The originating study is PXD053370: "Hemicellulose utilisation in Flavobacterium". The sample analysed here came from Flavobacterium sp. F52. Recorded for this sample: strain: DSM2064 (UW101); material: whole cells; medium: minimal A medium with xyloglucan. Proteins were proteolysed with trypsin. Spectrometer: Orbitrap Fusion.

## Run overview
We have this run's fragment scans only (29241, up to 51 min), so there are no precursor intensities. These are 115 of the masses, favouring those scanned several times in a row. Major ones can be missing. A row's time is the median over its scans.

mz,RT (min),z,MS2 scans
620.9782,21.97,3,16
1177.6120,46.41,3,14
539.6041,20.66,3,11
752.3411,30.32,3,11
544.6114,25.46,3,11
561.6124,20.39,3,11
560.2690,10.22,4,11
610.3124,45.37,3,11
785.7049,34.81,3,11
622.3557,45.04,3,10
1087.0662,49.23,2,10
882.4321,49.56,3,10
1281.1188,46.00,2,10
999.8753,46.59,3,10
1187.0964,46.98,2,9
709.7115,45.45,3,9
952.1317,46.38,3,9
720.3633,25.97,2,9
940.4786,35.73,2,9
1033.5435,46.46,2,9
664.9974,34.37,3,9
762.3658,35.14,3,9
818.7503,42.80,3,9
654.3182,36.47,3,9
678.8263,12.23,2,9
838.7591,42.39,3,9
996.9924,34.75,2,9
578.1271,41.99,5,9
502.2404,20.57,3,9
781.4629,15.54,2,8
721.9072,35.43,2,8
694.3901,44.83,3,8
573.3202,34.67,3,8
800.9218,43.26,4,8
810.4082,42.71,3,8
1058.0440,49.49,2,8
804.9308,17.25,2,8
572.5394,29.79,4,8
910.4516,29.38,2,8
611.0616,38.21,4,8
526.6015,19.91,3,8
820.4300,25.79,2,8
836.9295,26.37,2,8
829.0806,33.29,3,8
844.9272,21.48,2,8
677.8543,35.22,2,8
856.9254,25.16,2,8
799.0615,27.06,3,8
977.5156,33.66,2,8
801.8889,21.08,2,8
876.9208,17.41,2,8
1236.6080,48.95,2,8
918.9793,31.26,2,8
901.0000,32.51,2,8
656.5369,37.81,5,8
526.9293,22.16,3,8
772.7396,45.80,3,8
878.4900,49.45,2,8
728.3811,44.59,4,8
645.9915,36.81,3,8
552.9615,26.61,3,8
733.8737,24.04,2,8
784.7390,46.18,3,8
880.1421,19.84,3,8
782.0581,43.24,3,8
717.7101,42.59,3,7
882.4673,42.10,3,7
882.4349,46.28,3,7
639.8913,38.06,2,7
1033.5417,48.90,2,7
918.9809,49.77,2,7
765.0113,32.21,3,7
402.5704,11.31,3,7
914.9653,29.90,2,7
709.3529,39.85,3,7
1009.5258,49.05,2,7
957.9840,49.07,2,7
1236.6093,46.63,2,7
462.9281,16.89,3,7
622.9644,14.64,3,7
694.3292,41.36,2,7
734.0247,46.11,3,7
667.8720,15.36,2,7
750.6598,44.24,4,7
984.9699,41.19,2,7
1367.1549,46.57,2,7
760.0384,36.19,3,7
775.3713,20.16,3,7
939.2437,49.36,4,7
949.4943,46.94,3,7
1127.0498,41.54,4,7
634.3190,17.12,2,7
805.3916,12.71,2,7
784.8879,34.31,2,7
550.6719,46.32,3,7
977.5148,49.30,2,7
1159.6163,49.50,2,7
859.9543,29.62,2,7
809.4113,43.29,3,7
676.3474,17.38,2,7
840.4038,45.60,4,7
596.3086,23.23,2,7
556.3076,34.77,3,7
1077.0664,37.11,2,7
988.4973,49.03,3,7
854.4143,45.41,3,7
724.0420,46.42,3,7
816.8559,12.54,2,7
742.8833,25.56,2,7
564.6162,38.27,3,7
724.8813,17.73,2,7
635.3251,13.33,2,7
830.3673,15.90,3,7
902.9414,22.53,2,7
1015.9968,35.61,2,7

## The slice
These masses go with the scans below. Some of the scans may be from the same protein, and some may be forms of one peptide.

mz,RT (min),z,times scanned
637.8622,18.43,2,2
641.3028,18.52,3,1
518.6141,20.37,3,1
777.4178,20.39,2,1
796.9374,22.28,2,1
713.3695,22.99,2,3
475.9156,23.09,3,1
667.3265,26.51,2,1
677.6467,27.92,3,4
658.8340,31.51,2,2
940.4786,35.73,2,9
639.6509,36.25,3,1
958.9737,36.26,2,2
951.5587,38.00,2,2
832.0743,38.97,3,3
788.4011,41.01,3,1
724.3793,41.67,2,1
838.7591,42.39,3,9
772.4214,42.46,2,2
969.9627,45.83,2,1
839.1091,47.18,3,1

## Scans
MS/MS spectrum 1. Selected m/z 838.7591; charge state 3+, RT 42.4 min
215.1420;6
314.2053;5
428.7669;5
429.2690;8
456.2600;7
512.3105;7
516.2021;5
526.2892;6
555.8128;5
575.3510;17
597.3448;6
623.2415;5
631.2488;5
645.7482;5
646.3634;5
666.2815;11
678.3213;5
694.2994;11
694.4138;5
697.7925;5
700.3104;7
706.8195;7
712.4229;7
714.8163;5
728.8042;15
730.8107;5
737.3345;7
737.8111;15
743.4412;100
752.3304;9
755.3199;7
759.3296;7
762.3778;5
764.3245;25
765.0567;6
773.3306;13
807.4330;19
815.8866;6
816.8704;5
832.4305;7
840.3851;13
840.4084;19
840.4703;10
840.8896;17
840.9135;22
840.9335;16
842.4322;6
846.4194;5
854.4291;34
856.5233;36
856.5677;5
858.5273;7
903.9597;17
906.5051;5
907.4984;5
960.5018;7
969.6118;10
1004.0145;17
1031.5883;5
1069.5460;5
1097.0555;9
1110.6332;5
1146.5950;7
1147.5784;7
Proposed peptides: unknown
Several fragments fit a peptide of similar m/z: TLVFNHDSWDNGSAIIPAPAFLK [z=3] - 314.2053 is b3, 575.3510 is y5, 743.4412 is y7, 856.5233 is y8, 969.6118 is y9

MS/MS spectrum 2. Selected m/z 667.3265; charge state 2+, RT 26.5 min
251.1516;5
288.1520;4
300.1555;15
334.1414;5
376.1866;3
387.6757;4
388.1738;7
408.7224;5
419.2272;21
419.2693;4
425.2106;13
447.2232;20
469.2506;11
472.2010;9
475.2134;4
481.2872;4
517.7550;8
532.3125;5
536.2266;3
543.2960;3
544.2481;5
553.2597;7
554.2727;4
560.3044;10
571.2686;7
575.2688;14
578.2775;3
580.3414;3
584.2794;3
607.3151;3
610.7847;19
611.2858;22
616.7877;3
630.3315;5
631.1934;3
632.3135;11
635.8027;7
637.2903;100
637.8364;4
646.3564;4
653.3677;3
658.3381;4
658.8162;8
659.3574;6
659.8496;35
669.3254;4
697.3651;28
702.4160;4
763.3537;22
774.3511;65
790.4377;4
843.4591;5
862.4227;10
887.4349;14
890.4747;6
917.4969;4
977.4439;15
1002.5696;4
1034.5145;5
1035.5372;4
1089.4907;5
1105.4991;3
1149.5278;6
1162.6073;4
Proposed peptides:
1) IADFIHPDYSR, confident
Peak identities: 251.1516 is internal IH, 300.1555 is b3, 334.1414 is internal ADF, 376.1866 is internal DFI, 387.6757 is y6^2, 419.2272 is a4, 425.2106 is y3, 447.2232 is b4, 517.7550 is y8^2, 532.3125 is a5, 560.3044 is b5, 571.2686 is b10-H2O^2, 575.2688 is y9^2, 610.7847 is y10^2, 611.2858 is y10^2 isotope, 637.2903 is y5, 658.8162 is prec-NH3^2, 697.3651 is b6, 774.3511 is y6, 887.4349 is y7, 1034.5145 is y8, 1149.5278 is y9

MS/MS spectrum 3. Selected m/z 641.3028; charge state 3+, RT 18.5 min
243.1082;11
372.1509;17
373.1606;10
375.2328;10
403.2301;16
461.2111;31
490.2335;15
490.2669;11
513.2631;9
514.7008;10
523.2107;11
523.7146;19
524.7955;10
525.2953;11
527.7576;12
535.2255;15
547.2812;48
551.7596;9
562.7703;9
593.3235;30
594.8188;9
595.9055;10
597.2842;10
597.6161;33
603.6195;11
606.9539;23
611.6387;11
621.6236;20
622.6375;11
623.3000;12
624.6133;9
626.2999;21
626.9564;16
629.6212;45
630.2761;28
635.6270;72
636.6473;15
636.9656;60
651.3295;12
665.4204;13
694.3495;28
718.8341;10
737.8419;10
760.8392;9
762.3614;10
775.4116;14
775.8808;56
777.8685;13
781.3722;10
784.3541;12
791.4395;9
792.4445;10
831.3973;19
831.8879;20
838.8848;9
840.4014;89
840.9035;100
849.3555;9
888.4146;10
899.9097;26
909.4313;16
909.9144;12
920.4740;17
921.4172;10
Proposed peptides:
1) NQEYSDHKEQFLVER, confident
Peak identities: 243.1082 is b2, 372.1509 is b3, 403.2301 is y3, 524.7955 is y8^2, 525.2953 is y8^2 isotope, 593.3235 is y9^2, 630.2761 is b10^2, 635.6270 is prec-NH3^3, 694.3495 is y11^2, 775.8808 is y12^2, 791.4395 is y6, 831.3973 is y13-H2O^2, 831.8879 is y13-NH3^2, 840.4014 is y13^2, 840.9035 is y13^2 isotope, 920.4740 is y7

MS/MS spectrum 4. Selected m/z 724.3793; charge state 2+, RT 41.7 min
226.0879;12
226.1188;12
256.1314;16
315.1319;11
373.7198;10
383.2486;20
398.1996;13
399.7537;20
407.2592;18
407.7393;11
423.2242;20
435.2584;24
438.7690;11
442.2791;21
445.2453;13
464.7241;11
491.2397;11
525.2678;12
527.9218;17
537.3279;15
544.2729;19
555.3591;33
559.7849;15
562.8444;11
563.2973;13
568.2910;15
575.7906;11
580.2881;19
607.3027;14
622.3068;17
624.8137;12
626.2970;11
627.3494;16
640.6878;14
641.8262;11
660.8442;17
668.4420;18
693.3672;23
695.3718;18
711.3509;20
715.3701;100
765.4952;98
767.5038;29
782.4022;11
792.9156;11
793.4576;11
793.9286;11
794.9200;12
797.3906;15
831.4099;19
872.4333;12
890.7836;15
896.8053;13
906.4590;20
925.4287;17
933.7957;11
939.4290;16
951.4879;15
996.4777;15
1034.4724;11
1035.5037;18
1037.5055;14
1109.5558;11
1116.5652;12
Proposed peptides:
1) QPIIAEMELFEK, fairly confident
Peak identities: 226.1188 is b2, 423.2242 is y3, 435.2584 is b4-NH3, 715.3701 is prec-H2O^2, 925.4287 is y7, 996.4777 is y8, 1109.5558 is y9

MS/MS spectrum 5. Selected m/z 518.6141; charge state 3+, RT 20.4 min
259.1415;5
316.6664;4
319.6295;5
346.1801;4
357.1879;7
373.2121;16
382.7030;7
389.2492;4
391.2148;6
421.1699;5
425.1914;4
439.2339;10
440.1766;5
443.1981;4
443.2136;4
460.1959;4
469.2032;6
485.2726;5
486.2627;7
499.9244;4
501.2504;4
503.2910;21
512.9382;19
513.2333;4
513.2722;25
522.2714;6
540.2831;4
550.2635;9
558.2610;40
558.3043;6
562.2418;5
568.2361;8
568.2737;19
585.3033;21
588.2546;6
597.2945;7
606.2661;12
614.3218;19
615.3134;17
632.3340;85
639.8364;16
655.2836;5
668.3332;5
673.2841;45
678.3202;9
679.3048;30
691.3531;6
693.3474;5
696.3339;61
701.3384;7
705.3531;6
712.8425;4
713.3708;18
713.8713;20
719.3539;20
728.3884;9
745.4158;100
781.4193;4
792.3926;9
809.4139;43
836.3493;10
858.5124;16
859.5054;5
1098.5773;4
Proposed peptides:
1) KFYEQILENNKK, fairly confident
2) KFYEQLLENNKK, doubtful
Peak identities for the first candidate: 259.1415 is b2-NH3, 316.6664 is y5^2, 357.1879 is internal NNK, 373.2121 is y6^2, 389.2492 is y3, 421.1699 is internal YEQ, 439.2339 is b3, 440.1766 is internal FYE, 485.2726 is y8-NH3^2, 486.2627 is y4-NH3, 503.2910 is y4, 512.9382 is prec-NH3^3, 513.2722 is prec-NH3^3 isotope, 540.2831 is a4, 550.2635 is b4-H2O, 558.3043 is y9^2, 568.2361 is internal FYEQ, 568.2737 is b4, 614.3218 is y5-H2O, 615.3134 is y5-NH3, 632.3340 is y5, 639.8364 is y10^2, 668.3332 is a5, 678.3202 is b5-H2O, 679.3048 is b5-NH3, 696.3339 is b5, 713.3708 is y11^2, 713.8713 is y11^2 isotope, 728.3884 is y6-NH3, 745.4158 is y6, 781.4193 is a6, 792.3926 is b6-NH3, 809.4139 is b6, 1098.5773 is y9-NH3

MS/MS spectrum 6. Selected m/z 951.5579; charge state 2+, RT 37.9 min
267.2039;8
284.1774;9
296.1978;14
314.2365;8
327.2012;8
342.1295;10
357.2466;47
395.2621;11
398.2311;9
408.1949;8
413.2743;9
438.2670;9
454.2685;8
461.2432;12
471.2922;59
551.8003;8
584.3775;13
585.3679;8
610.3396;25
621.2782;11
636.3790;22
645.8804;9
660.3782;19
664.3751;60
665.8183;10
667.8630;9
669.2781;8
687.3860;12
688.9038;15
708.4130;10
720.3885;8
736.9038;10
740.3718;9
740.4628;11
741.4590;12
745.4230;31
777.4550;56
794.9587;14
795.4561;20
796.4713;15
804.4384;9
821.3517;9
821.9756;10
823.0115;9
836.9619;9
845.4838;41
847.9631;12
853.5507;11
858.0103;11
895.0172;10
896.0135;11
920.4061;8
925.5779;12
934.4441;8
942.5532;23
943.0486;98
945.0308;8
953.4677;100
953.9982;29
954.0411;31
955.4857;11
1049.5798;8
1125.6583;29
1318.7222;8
Proposed peptides:
1) IVTVNHISNALGVINPIK, confident
Peak identities: 296.1978 is b3-H2O, 327.2012 is internal VIN, 357.2466 is y3, 395.2621 is b4-H2O, 413.2743 is b4, 438.2670 is internal INPI, 454.2685 is y4-NH3, 471.2922 is y4, 584.3775 is y5, 610.3396 is b12^2, 636.3790 is a6, 664.3751 is b6, 736.9038 is y14-NH3^2, 740.4628 is y7, 745.4230 is y14^2, 777.4550 is b7, 794.9587 is y15^2, 795.4561 is y15^2 isotope, 821.9756 is b16^2, 836.9619 is y16-NH3^2, 845.4838 is y16^2, 853.5507 is y8, 895.0172 is y17^2, 942.5532 is prec-H2O^2, 943.0486 is prec-NH3^2, 1049.5798 is b10, 1125.6583 is y11, 1318.7222 is b13

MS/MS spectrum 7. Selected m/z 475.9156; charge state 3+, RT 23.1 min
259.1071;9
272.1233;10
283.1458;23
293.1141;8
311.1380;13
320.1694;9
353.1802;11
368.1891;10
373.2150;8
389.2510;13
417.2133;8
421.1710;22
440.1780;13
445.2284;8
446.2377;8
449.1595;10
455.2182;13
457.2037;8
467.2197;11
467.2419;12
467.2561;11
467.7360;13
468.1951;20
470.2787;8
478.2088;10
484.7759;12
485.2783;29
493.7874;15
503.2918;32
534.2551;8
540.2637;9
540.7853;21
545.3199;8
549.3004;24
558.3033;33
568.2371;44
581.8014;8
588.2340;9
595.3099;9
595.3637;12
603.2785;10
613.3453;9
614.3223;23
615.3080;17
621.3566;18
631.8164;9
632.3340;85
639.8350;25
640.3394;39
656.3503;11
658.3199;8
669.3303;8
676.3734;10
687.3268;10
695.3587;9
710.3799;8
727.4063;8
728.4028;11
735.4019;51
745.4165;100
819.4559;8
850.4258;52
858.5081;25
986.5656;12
Against scan 5, this peptide measures about 128.10 Da lighter. Recurring here: scan 5's y3, y4, y5, y6, y6^2, y9^2 and y10^2. Moved by the same mass: scan 5's b3 to 311.1380 (b2 here), b4 to 440.1780 (b3 here), b5 to 568.2371 (b4 here).
Proposed peptides:
1) FYEQILENNKK, fairly confident
2) FYEQLLENNKK, doubtful
Peak identities for the first candidate: 283.1458 is a2, 293.1141 is internal YE, 311.1380 is b2, 373.2150 is y6^2, 389.2510 is y3, 421.1710 is internal YEQ, 440.1780 is b3, 484.7759 is y8-H2O^2, 485.2783 is y4-H2O, 493.7874 is y8^2, 503.2918 is y4, 534.2551 is internal YEQI, 549.3004 is y9-H2O^2, 558.3033 is y9^2, 568.2371 is b4, 614.3223 is y5-H2O, 615.3080 is y5-NH3, 632.3340 is y5, 639.8350 is y10^2, 640.3394 is y10^2 isotope, 727.4063 is y6-H2O, 745.4165 is y6, 858.5081 is y7, 986.5656 is y8

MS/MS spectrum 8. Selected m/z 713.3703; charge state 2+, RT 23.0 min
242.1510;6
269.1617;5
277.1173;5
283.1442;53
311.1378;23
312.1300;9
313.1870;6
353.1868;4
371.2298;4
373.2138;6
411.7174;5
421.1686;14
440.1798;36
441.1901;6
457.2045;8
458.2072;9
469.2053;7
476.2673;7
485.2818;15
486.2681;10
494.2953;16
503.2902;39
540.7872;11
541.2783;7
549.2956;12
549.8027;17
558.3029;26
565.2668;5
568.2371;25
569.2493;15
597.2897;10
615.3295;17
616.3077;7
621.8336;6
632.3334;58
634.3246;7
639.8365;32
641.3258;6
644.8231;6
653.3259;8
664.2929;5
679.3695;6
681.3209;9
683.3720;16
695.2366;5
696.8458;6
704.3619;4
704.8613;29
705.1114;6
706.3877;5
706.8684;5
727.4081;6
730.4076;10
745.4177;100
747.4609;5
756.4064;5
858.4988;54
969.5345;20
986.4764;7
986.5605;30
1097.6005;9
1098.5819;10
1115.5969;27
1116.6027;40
Same neutral mass as scan 7, at another charge and at about the same time. Shared peaks include that scan's y4, y5, y6, y6^2, y7, y8, y9^2 and y10^2.
Proposed peptides:
1) FYEQILENNKK, fairly confident
2) FYEQLLENNKK, doubtful
Peak identities for the first candidate: 242.1510 is internal QI, 283.1442 is a2, 311.1378 is b2, 373.2138 is y6^2, 421.1686 is internal YEQ, 440.1798 is b3, 485.2818 is y4-H2O, 486.2681 is y4-NH3, 503.2902 is y4, 549.2956 is y9-H2O^2, 558.3029 is y9^2, 568.2371 is b4, 632.3334 is y5, 639.8365 is y10^2, 653.3259 is a5, 664.2929 is b5-NH3, 681.3209 is b5, 704.3619 is prec-H2O^2, 704.8613 is prec-NH3^2, 727.4081 is y6-H2O, 745.4177 is y6, 858.4988 is y7, 969.5345 is y8-NH3, 986.5605 is y8, 1097.6005 is y9-H2O, 1098.5819 is y9-NH3, 1115.5969 is y9

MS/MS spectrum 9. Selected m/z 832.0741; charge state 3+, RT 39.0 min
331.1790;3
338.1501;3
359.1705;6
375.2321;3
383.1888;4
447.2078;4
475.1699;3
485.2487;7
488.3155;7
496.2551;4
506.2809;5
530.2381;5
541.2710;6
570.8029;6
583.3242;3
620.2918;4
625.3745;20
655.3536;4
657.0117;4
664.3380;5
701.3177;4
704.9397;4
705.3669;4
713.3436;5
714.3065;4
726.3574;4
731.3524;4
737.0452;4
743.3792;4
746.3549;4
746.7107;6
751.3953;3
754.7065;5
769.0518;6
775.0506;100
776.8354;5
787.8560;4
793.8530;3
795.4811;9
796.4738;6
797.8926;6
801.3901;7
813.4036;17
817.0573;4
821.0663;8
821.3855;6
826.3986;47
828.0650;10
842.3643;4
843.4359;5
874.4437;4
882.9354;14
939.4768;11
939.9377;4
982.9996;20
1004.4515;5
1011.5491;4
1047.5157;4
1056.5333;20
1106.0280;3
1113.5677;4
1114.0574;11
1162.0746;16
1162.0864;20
Proposed peptides:
1) GNPNFSIIGHMADESEGIHLVTR, confident
Peak identities: 359.1705 is internal PNF, 375.2321 is y3, 488.3155 is y4, 506.2809 is y9^2, 530.2381 is b5, 570.8029 is y10^2, 620.2918 is b12^2, 625.3745 is y5, 775.0506 is y21^3, 776.8354 is b15-H2O^2, 795.4811 is y7, 797.8926 is y14^2, 826.3986 is y15^2, 843.4359 is b8, 882.9354 is y16^2, 939.4768 is y17^2, 982.9996 is y18^2, 1011.5491 is y9, 1047.5157 is y19-H2O^2, 1056.5333 is y19^2, 1113.5677 is y20^2, 1162.0746 is y21^2

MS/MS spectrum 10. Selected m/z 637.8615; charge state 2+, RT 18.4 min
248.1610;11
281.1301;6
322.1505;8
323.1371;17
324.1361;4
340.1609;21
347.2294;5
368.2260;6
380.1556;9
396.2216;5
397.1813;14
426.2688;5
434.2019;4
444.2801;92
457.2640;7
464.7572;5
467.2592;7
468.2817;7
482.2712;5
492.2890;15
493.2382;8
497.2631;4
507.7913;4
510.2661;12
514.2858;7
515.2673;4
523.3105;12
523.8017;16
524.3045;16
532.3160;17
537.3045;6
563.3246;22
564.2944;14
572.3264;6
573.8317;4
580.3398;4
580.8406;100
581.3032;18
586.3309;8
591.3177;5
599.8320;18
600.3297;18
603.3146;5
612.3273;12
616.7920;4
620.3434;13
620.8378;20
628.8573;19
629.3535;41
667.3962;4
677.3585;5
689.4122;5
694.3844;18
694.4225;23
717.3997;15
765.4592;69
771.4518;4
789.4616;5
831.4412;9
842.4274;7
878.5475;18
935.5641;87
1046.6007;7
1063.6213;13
Proposed peptides:
1) NPQGLAIHPVTK, confident
Peak identities: 248.1610 is y2, 322.1505 is b3-H2O, 323.1371 is b3-NH3, 340.1609 is b3, 347.2294 is y3, 380.1556 is b4-NH3, 396.2216 is internal PQGL, 397.1813 is b4, 426.2688 is y4-H2O, 444.2801 is y4, 464.7572 is b9^2, 467.2592 is internal PQGLA, 468.2817 is y9^2, 482.2712 is a5, 493.2382 is b5-NH3, 510.2661 is b5, 514.2858 is b10^2, 523.3105 is y10-H2O^2, 523.8017 is y10-NH3^2, 524.3045 is y10-NH3^2 isotope, 532.3160 is y10^2, 563.3246 is y5-H2O, 572.3264 is y11-NH3^2, 580.3398 is internal PQGLAI, 580.8406 is y11^2, 581.3032 is b6, 628.8573 is prec-H2O^2, 629.3535 is prec-NH3^2, 677.3585 is b7-NH3, 694.3844 is b7, 694.4225 is y6, 765.4592 is y7, 831.4412 is b8, 878.5475 is y8, 935.5641 is y9, 1046.6007 is y10-NH3, 1063.6213 is y10

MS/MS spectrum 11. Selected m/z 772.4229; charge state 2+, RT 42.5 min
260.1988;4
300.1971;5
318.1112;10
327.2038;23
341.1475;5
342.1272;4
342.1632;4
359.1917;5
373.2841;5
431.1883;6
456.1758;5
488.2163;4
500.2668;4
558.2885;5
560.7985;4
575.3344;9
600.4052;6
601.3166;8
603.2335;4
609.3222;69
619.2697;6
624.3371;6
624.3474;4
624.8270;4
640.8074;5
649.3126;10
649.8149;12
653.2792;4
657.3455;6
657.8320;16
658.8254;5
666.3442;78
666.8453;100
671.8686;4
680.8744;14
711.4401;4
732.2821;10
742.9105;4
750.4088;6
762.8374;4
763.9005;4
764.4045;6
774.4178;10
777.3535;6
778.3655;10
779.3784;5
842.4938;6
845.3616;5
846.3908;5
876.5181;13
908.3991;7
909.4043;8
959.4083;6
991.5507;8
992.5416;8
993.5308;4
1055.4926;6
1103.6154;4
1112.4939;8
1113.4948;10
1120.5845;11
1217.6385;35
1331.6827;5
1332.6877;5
Proposed peptides:
1) LVNPEDFENIILK, confident
Peak identities: 260.1988 is y2, 327.2038 is b3, 341.1475 is internal NPE, 342.1272 is internal PED, 373.2841 is y3, 456.1758 is internal NPED, 560.7985 is y9^2, 600.4052 is y5, 609.3222 is y10^2, 657.3455 is y11-H2O^2, 657.8320 is y11-NH3^2, 666.3442 is y11^2, 666.8453 is y11^2 isotope, 711.4401 is y6-H2O, 732.2821 is internal PEDFEN, 763.9005 is prec-NH3^2, 764.4045 is prec-NH3^2 isotope, 876.5181 is y7, 991.5507 is y8, 1120.5845 is y9, 1217.6385 is y10, 1331.6827 is y11, 1332.6877 is y11 isotope

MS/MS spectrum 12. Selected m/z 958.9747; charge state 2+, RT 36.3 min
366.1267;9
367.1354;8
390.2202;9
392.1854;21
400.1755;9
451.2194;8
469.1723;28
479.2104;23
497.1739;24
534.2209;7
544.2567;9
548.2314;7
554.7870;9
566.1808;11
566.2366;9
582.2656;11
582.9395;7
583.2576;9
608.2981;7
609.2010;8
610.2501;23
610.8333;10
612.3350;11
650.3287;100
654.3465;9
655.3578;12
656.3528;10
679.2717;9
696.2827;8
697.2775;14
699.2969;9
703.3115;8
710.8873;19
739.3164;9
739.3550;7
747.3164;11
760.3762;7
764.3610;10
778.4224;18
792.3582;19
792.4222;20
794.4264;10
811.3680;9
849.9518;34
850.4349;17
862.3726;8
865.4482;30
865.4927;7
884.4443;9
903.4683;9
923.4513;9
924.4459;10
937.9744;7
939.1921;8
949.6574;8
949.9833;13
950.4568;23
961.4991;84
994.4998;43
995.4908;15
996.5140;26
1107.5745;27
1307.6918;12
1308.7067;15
Proposed peptides:
1) MSDYISLLESKPTNYR, confident
Peak identities: 366.1267 is internal SDY, 469.1723 is a4, 479.2104 is internal SDYI, 497.1739 is b4, 610.2501 is b5, 610.8333 is y10^2, 650.3287 is y5, 654.3465 is y11^2, 679.2717 is b6-H2O, 697.2775 is b6, 710.8873 is y12^2, 778.4224 is y6, 792.3582 is b7-H2O, 792.4222 is y13^2, 849.9518 is y14^2, 865.4482 is y7, 884.4443 is y15-H2O^2, 923.4513 is b8, 949.9833 is prec-H2O^2, 950.4568 is prec-NH3^2, 994.4998 is y8, 1107.5745 is y9, 1307.6918 is y11

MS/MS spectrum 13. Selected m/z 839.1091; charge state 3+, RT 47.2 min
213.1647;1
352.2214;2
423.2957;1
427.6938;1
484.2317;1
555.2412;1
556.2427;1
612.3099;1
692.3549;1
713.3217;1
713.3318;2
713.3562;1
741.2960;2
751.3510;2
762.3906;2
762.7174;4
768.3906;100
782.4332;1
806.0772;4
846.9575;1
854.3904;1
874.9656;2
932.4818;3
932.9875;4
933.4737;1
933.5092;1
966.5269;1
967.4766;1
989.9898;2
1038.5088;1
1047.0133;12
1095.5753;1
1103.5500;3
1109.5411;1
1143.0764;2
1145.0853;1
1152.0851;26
Proposed peptides:
1) VIPIDDNGELIIEEFDKLLSDK, fairly confident
Peak identities: 352.2214 is y6^2, 423.2957 is b4, 555.2412 is internal PIDDN, 612.3099 is y10^2, 768.3906 is y20^3, 874.9656 is y15^2, 1038.5088 is y18-NH3^2, 1047.0133 is y18^2, 1103.5500 is y19^2, 1143.0764 is y20-H2O^2, 1152.0851 is y20^2

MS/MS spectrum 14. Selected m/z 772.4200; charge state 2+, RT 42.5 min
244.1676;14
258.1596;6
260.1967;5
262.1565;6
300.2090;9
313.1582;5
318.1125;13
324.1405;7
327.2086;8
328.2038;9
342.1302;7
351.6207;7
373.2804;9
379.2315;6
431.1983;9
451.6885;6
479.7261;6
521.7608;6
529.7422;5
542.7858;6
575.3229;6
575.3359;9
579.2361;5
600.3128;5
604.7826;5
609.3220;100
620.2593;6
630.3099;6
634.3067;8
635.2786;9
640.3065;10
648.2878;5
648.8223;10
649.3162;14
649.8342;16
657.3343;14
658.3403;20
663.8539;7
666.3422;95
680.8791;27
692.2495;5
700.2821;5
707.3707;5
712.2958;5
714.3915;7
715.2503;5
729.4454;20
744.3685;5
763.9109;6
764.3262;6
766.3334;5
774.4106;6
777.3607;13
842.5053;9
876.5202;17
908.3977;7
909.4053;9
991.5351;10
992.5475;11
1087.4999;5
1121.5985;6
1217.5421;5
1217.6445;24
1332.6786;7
Same precursor as scan 11 and at about the same time. Shared peaks include scan 11's b3, y2, y3, y7, y8, y10, y10^2 and y11^2.
Proposed peptides:
1) LVNPEDFENIILK, confident
Peak identities: 260.1967 is y2, 327.2086 is b3, 342.1302 is internal PED, 373.2804 is y3, 600.3128 is y10-H2O^2, 609.3220 is y10^2, 657.3343 is y11-H2O^2, 666.3422 is y11^2, 707.3707 is y12-NH3^2, 729.4454 is y6, 763.9109 is prec-NH3^2, 876.5202 is y7, 991.5351 is y8, 1217.6445 is y10

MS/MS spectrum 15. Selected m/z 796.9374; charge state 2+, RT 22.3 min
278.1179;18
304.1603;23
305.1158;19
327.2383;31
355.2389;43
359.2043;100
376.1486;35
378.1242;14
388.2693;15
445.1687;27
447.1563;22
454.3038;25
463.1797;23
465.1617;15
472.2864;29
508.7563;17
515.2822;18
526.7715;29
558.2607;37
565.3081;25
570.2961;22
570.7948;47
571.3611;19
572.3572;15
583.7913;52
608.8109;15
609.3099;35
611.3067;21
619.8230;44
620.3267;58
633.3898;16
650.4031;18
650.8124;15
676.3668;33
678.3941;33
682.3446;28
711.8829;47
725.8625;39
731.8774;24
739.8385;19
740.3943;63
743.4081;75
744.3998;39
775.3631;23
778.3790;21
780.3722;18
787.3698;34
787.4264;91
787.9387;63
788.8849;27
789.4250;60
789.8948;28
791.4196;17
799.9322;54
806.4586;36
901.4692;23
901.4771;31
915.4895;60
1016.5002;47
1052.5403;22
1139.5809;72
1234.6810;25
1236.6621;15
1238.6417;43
Proposed peptides:
1) LGAIVSHQSEVIPSR, confident
Peak identities: 327.2383 is a4, 355.2389 is b4, 359.2043 is y3, 454.3038 is b5, 472.2864 is y4, 526.7715 is y9^2, 570.2961 is y10^2, 571.3611 is y5, 611.3067 is y11-NH3^2, 619.8230 is y11^2, 620.3267 is y11^2 isotope, 650.4031 is a7, 676.3668 is y12^2, 678.3941 is b7, 711.8829 is y13^2, 731.8774 is y14-NH3^2, 740.3943 is y14^2, 787.4264 is y7, 787.9387 is prec-H2O^2, 789.4250 is b8-NH3, 806.4586 is b8, 915.4895 is y8, 1052.5403 is y9, 1139.5809 is y10, 1234.6810 is b12, 1238.6417 is y11

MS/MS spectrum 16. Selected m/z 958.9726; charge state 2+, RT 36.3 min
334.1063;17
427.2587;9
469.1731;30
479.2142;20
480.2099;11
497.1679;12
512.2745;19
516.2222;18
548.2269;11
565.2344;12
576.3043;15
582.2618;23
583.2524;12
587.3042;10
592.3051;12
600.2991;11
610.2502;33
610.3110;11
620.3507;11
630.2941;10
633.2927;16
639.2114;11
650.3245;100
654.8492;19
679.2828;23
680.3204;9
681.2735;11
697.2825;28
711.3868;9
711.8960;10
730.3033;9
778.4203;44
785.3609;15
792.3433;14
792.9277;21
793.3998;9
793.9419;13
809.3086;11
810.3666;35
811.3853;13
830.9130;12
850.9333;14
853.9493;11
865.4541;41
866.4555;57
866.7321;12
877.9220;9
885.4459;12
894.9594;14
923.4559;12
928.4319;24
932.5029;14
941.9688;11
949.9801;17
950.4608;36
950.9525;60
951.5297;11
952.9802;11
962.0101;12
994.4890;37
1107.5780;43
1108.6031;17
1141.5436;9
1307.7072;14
The same precursor as scan 12 and at about the same time. Recurring here: scan 12's b6, b8, y5, y6, y7, y8, y9 and y11.
Proposed peptides:
1) MSDYISLLESKPTNYR, confident
Peak identities: 334.1063 is b3, 469.1731 is a4, 479.2142 is internal SDYI, 497.1679 is b4, 582.2618 is a5, 610.2502 is b5, 633.2927 is y5-NH3, 650.3245 is y5, 679.2828 is b6-H2O, 697.2825 is b6, 778.4203 is y6, 810.3666 is b7, 865.4541 is y7, 923.4559 is b8, 949.9801 is prec-H2O^2, 950.4608 is prec-NH3^2, 994.4890 is y8, 1107.5780 is y9, 1307.7072 is y11

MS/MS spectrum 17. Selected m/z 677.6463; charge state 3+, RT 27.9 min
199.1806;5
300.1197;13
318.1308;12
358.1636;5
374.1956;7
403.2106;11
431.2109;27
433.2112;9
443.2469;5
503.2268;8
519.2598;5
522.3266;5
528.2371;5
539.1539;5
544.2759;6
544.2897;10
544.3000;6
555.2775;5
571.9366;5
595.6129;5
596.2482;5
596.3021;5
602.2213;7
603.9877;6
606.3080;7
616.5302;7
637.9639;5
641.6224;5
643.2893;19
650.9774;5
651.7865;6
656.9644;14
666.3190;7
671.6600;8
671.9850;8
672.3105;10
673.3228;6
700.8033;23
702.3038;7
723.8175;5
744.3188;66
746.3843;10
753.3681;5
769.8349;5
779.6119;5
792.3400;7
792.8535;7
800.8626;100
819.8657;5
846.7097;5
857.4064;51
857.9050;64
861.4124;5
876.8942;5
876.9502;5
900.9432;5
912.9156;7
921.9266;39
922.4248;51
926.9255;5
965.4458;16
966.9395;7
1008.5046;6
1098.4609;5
Proposed peptides:
1) TSEIISDNYFDSRPDGSK, confident
Peak identities: 300.1197 is b3-H2O, 318.1308 is b3, 431.2109 is b4, 443.2469 is internal SEII, 544.3000 is b5, 571.9366 is y15^3, 643.2893 is y11^2, 671.9850 is prec-NH3^3, 700.8033 is y12^2, 744.3188 is y13^2, 746.3843 is y7, 792.3400 is y14-NH3^2, 800.8626 is y14^2, 857.4064 is y15^2, 857.9050 is y15^2 isotope, 861.4124 is y8, 912.9156 is y16-H2O^2, 921.9266 is y16^2, 922.4248 is y16^2 isotope, 965.4458 is y17^2

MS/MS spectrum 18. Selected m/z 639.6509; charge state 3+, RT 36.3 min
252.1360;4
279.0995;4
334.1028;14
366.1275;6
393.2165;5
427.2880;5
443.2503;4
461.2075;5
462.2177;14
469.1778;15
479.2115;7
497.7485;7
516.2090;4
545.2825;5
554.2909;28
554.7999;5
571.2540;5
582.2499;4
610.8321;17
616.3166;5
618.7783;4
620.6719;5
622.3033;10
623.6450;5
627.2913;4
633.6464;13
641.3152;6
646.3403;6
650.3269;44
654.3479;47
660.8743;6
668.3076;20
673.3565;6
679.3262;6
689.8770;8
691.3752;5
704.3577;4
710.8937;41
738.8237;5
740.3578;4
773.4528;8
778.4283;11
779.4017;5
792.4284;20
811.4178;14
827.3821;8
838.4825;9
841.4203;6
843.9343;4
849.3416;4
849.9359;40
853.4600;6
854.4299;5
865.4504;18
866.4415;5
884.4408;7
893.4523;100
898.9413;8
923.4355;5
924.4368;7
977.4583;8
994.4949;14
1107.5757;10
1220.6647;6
Same neutral mass as scan 16, at another charge and at about the same time. Recurring here: that scan's b3, y5, y6, y7, y8 and y9.
Proposed peptides:
1) MSDYISLLESKPTNYR, confident
Peak identities: 334.1028 is b3, 366.1275 is internal SDY, 427.2880 is internal ISLL, 443.2503 is internal SLLE, 479.2115 is internal SDYI, 497.7485 is y8^2, 545.2825 is y9-H2O^2, 554.2909 is y9^2, 610.8321 is y10^2, 633.6464 is prec-H2O^3, 650.3269 is y5, 654.3479 is y11^2, 710.8937 is y12^2, 778.4283 is y6, 792.4284 is y13^2, 841.4203 is y14-NH3^2, 849.9359 is y14^2, 865.4504 is y7, 884.4408 is y15-H2O^2, 893.4523 is y15^2, 977.4583 is y8-NH3, 994.4949 is y8, 1107.5757 is y9, 1220.6647 is y10

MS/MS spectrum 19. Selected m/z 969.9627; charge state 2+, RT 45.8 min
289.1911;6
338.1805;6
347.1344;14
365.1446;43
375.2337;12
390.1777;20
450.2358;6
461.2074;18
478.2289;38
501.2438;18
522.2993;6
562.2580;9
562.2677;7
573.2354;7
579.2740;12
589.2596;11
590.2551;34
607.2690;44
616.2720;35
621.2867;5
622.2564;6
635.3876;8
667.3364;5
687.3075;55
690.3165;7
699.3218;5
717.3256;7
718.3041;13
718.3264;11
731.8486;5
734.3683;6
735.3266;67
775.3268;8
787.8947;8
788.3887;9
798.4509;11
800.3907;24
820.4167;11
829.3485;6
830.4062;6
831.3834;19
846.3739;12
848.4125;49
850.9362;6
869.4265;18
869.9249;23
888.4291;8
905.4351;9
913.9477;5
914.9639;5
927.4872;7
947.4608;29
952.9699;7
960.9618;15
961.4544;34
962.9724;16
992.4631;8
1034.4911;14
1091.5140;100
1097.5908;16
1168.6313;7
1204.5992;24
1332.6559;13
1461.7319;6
Proposed peptides:
1) NSYLEQLGSFLADYYR, confident
Peak identities: 338.1805 is y2, 347.1344 is b3-H2O, 365.1446 is b3, 450.2358 is a4, 478.2289 is b4, 501.2438 is y3, 579.2740 is a5, 589.2596 is b5-H2O, 607.2690 is b5, 616.2720 is y4, 687.3075 is y5, 717.3256 is b6-H2O, 718.3041 is b6-NH3, 735.3266 is b6, 787.8947 is y13^2, 800.3907 is y6, 820.4167 is a7, 830.4062 is b7-H2O, 831.3834 is b7-NH3, 848.4125 is b7, 869.4265 is y14^2, 869.9249 is y14^2 isotope, 905.4351 is b8, 947.4608 is y7, 960.9618 is prec-H2O^2, 961.4544 is prec-NH3^2, 992.4631 is b9, 1034.4911 is y8, 1091.5140 is y9, 1204.5992 is y10, 1332.6559 is y11

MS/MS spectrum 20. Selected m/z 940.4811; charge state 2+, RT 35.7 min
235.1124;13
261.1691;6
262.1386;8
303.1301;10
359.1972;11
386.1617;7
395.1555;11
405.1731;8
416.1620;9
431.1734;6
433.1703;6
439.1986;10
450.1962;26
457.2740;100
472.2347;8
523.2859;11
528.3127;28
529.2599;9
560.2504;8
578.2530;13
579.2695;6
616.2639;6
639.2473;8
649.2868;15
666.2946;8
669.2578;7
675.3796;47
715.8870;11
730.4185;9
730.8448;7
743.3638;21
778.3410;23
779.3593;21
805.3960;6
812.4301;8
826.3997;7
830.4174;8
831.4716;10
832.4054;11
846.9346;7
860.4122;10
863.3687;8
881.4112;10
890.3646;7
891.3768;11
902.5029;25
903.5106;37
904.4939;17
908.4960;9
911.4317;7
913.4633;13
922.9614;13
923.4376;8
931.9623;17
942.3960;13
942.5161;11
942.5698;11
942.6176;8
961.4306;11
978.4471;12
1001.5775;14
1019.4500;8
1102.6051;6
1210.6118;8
Proposed peptides:
1) TSNFQAETVQVFAPVNK, confident
Peak identities: 303.1301 is b3, 433.1703 is b4-NH3, 450.1962 is b4, 457.2740 is y4, 528.3127 is y5, 560.2504 is b5-H2O, 578.2530 is b5, 649.2868 is b6, 675.3796 is y6, 715.8870 is y13^2, 778.3410 is b7, 902.5029 is y8, 931.9623 is prec-NH3^2, 961.4306 is b9-NH3, 978.4471 is b9, 1001.5775 is y9, 1102.6051 is y10

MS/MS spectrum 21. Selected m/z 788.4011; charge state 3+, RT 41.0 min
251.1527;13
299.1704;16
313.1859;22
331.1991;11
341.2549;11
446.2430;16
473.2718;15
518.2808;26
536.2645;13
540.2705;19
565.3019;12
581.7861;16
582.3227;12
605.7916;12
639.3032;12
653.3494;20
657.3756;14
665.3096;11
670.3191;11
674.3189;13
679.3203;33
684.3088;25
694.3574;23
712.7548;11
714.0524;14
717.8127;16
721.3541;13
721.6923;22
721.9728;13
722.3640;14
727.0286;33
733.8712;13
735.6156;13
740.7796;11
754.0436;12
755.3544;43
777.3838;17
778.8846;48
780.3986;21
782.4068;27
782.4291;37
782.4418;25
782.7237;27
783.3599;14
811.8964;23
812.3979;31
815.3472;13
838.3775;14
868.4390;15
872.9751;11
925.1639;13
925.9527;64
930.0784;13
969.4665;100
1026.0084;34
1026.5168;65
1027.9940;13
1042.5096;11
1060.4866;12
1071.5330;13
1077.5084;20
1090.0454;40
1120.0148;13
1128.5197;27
Proposed peptides:
1) IAQLSDLLSSSEEGMKGVEELK, fairly confident
Peak identities: 313.1859 is b3, 518.2808 is y4, 727.0286 is y20^3, 755.3544 is y14^2, 782.7237 is prec-NH3^3, 811.8964 is y15^2, 812.3979 is y15^2 isotope, 868.4390 is y16^2, 925.9527 is y17^2, 969.4665 is y18^2, 1026.0084 is y19^2, 1026.5168 is y19^2 isotope, 1090.0454 is y20^2

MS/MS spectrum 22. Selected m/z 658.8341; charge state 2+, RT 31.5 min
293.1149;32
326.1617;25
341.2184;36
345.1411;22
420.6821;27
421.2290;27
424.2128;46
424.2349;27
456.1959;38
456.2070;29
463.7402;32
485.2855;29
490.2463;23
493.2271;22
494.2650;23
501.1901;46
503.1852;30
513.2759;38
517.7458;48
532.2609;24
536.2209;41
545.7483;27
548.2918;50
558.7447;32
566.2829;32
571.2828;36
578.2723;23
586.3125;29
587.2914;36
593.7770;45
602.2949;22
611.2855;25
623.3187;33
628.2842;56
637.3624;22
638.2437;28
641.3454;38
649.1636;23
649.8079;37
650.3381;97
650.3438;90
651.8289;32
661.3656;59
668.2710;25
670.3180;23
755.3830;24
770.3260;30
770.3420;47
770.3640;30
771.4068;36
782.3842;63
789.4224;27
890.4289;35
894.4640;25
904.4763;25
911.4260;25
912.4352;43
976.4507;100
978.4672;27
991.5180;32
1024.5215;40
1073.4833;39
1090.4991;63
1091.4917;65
Proposed peptides:
1) ILNSGNFFYNK, confident
Peak identities: 341.2184 is b3, 424.2128 is y3, 545.7483 is y9^2, 571.2828 is y4, 593.7770 is y10-NH3^2, 602.2949 is y10^2, 976.4507 is y8, 1073.4833 is y9-NH3, 1090.4991 is y9

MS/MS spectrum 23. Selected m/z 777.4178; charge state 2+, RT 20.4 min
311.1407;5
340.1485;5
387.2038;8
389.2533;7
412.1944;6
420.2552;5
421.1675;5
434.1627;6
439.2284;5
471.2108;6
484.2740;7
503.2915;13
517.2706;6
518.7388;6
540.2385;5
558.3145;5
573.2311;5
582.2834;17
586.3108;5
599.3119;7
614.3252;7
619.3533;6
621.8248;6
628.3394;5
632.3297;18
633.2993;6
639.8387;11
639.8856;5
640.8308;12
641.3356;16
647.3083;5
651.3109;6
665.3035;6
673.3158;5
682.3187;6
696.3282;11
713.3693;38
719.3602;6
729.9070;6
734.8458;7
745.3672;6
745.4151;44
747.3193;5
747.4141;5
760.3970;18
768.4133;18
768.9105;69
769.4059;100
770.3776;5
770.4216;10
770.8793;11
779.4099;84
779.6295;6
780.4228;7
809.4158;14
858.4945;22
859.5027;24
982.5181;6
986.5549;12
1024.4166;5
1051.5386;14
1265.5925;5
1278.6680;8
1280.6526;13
The same neutral mass as scan 5, at another charge and at about the same time. The peaks in common include that scan's b6, y3, y4, y5, y6, y9^2, y10^2 and y11^2.
Proposed peptides:
1) KFYEQILENNKK, fairly confident
2) KFYEQLLENNKK, doubtful
Peak identities for the first candidate: 389.2533 is y3, 421.1675 is internal YEQ, 439.2284 is b3, 484.2740 is internal EQIL, 503.2915 is y4, 517.2706 is b8-H2O^2, 558.3145 is y9^2, 614.3252 is y5-H2O, 632.3297 is y5, 639.8387 is y10^2, 696.3282 is b5, 713.3693 is y11^2, 745.4151 is y6, 768.4133 is prec-H2O^2, 768.9105 is prec-NH3^2, 769.4059 is prec-NH3^2 isotope, 809.4158 is b6, 858.4945 is y7, 986.5549 is y8, 1051.5386 is b8, 1278.6680 is y10

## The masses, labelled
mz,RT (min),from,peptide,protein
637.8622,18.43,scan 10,NPQGLAIHPVTK,-
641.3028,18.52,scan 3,NQEYSDHKEQFLVER,-
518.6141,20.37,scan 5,KFYEQILENNKK,Carbonic anhydrase 2 (A0A444W505)
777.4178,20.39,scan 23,KFYEQILENNKK,Carbonic anhydrase 2 (A0A444W505)
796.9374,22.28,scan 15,LGAIVSHQSEVIPSR,pdxH
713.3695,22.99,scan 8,FYEQILENNKK,Carbonic anhydrase 2 (A0A444W505)
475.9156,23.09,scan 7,FYEQILENNKK,Carbonic anhydrase 2 (A0A444W505)
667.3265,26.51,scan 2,IADFIHPDYSR,-
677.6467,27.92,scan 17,TSEIISDNYFDSRPDGSK,pdxH
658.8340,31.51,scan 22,ILNSGNFFYNK,hisS
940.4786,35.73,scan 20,TSNFQAETVQVFAPVNK,-
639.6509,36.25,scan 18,MSDYISLLESKPTNYR,-
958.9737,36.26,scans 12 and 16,MSDYISLLESKPTNYR,-
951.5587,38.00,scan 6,IVTVNHISNALGVINPIK,Cysteine desulfurase (A0A444W2Z8)
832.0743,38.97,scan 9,GNPNFSIIGHMADESEGIHLVTR,-
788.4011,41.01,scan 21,IAQLSDLLSSSEEGMKGVEELK,hisS
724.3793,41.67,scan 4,QPIIAEMELFEK,-
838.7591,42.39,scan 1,unlabelled,-
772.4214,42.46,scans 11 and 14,LVNPEDFENIILK,-
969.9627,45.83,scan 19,NSYLEQLGSFLADYYR,-
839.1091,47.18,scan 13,VIPIDDNGELIIEEFDKLLSDK,Cysteine desulfurase (A0A444W2Z8)

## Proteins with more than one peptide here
- Scans 5, 7, 8 and 23: 2 peptides of Carbonic anhydrase 2 (NU08_0361, A0A444W505, Flavobacterium anhuiense). These scans cover residues 3-14 of its 211 residues.
- Scans 6 and 13: 2 peptides of Cysteine desulfurase (NU08_0774, A0A444W2Z8, Flavobacterium anhuiense). These scans cover residues 141-162 and 165-182 of its 404 residues.
- Scans 15 and 17: 2 peptides of Pyridoxine/pyridoxamine 5'-phosphate oxidase (pdxH, A0A444W5P8, Flavobacterium anhuiense). These scans cover residues 116-148 of its 214 residues.
- Scans 21 and 22: 2 peptides of Histidine--tRNA ligase (hisS, A0AAC9D0Y0, Flavobacterium anhuiense). These scans cover residues 67-77 and 269-290 of its 475 residues.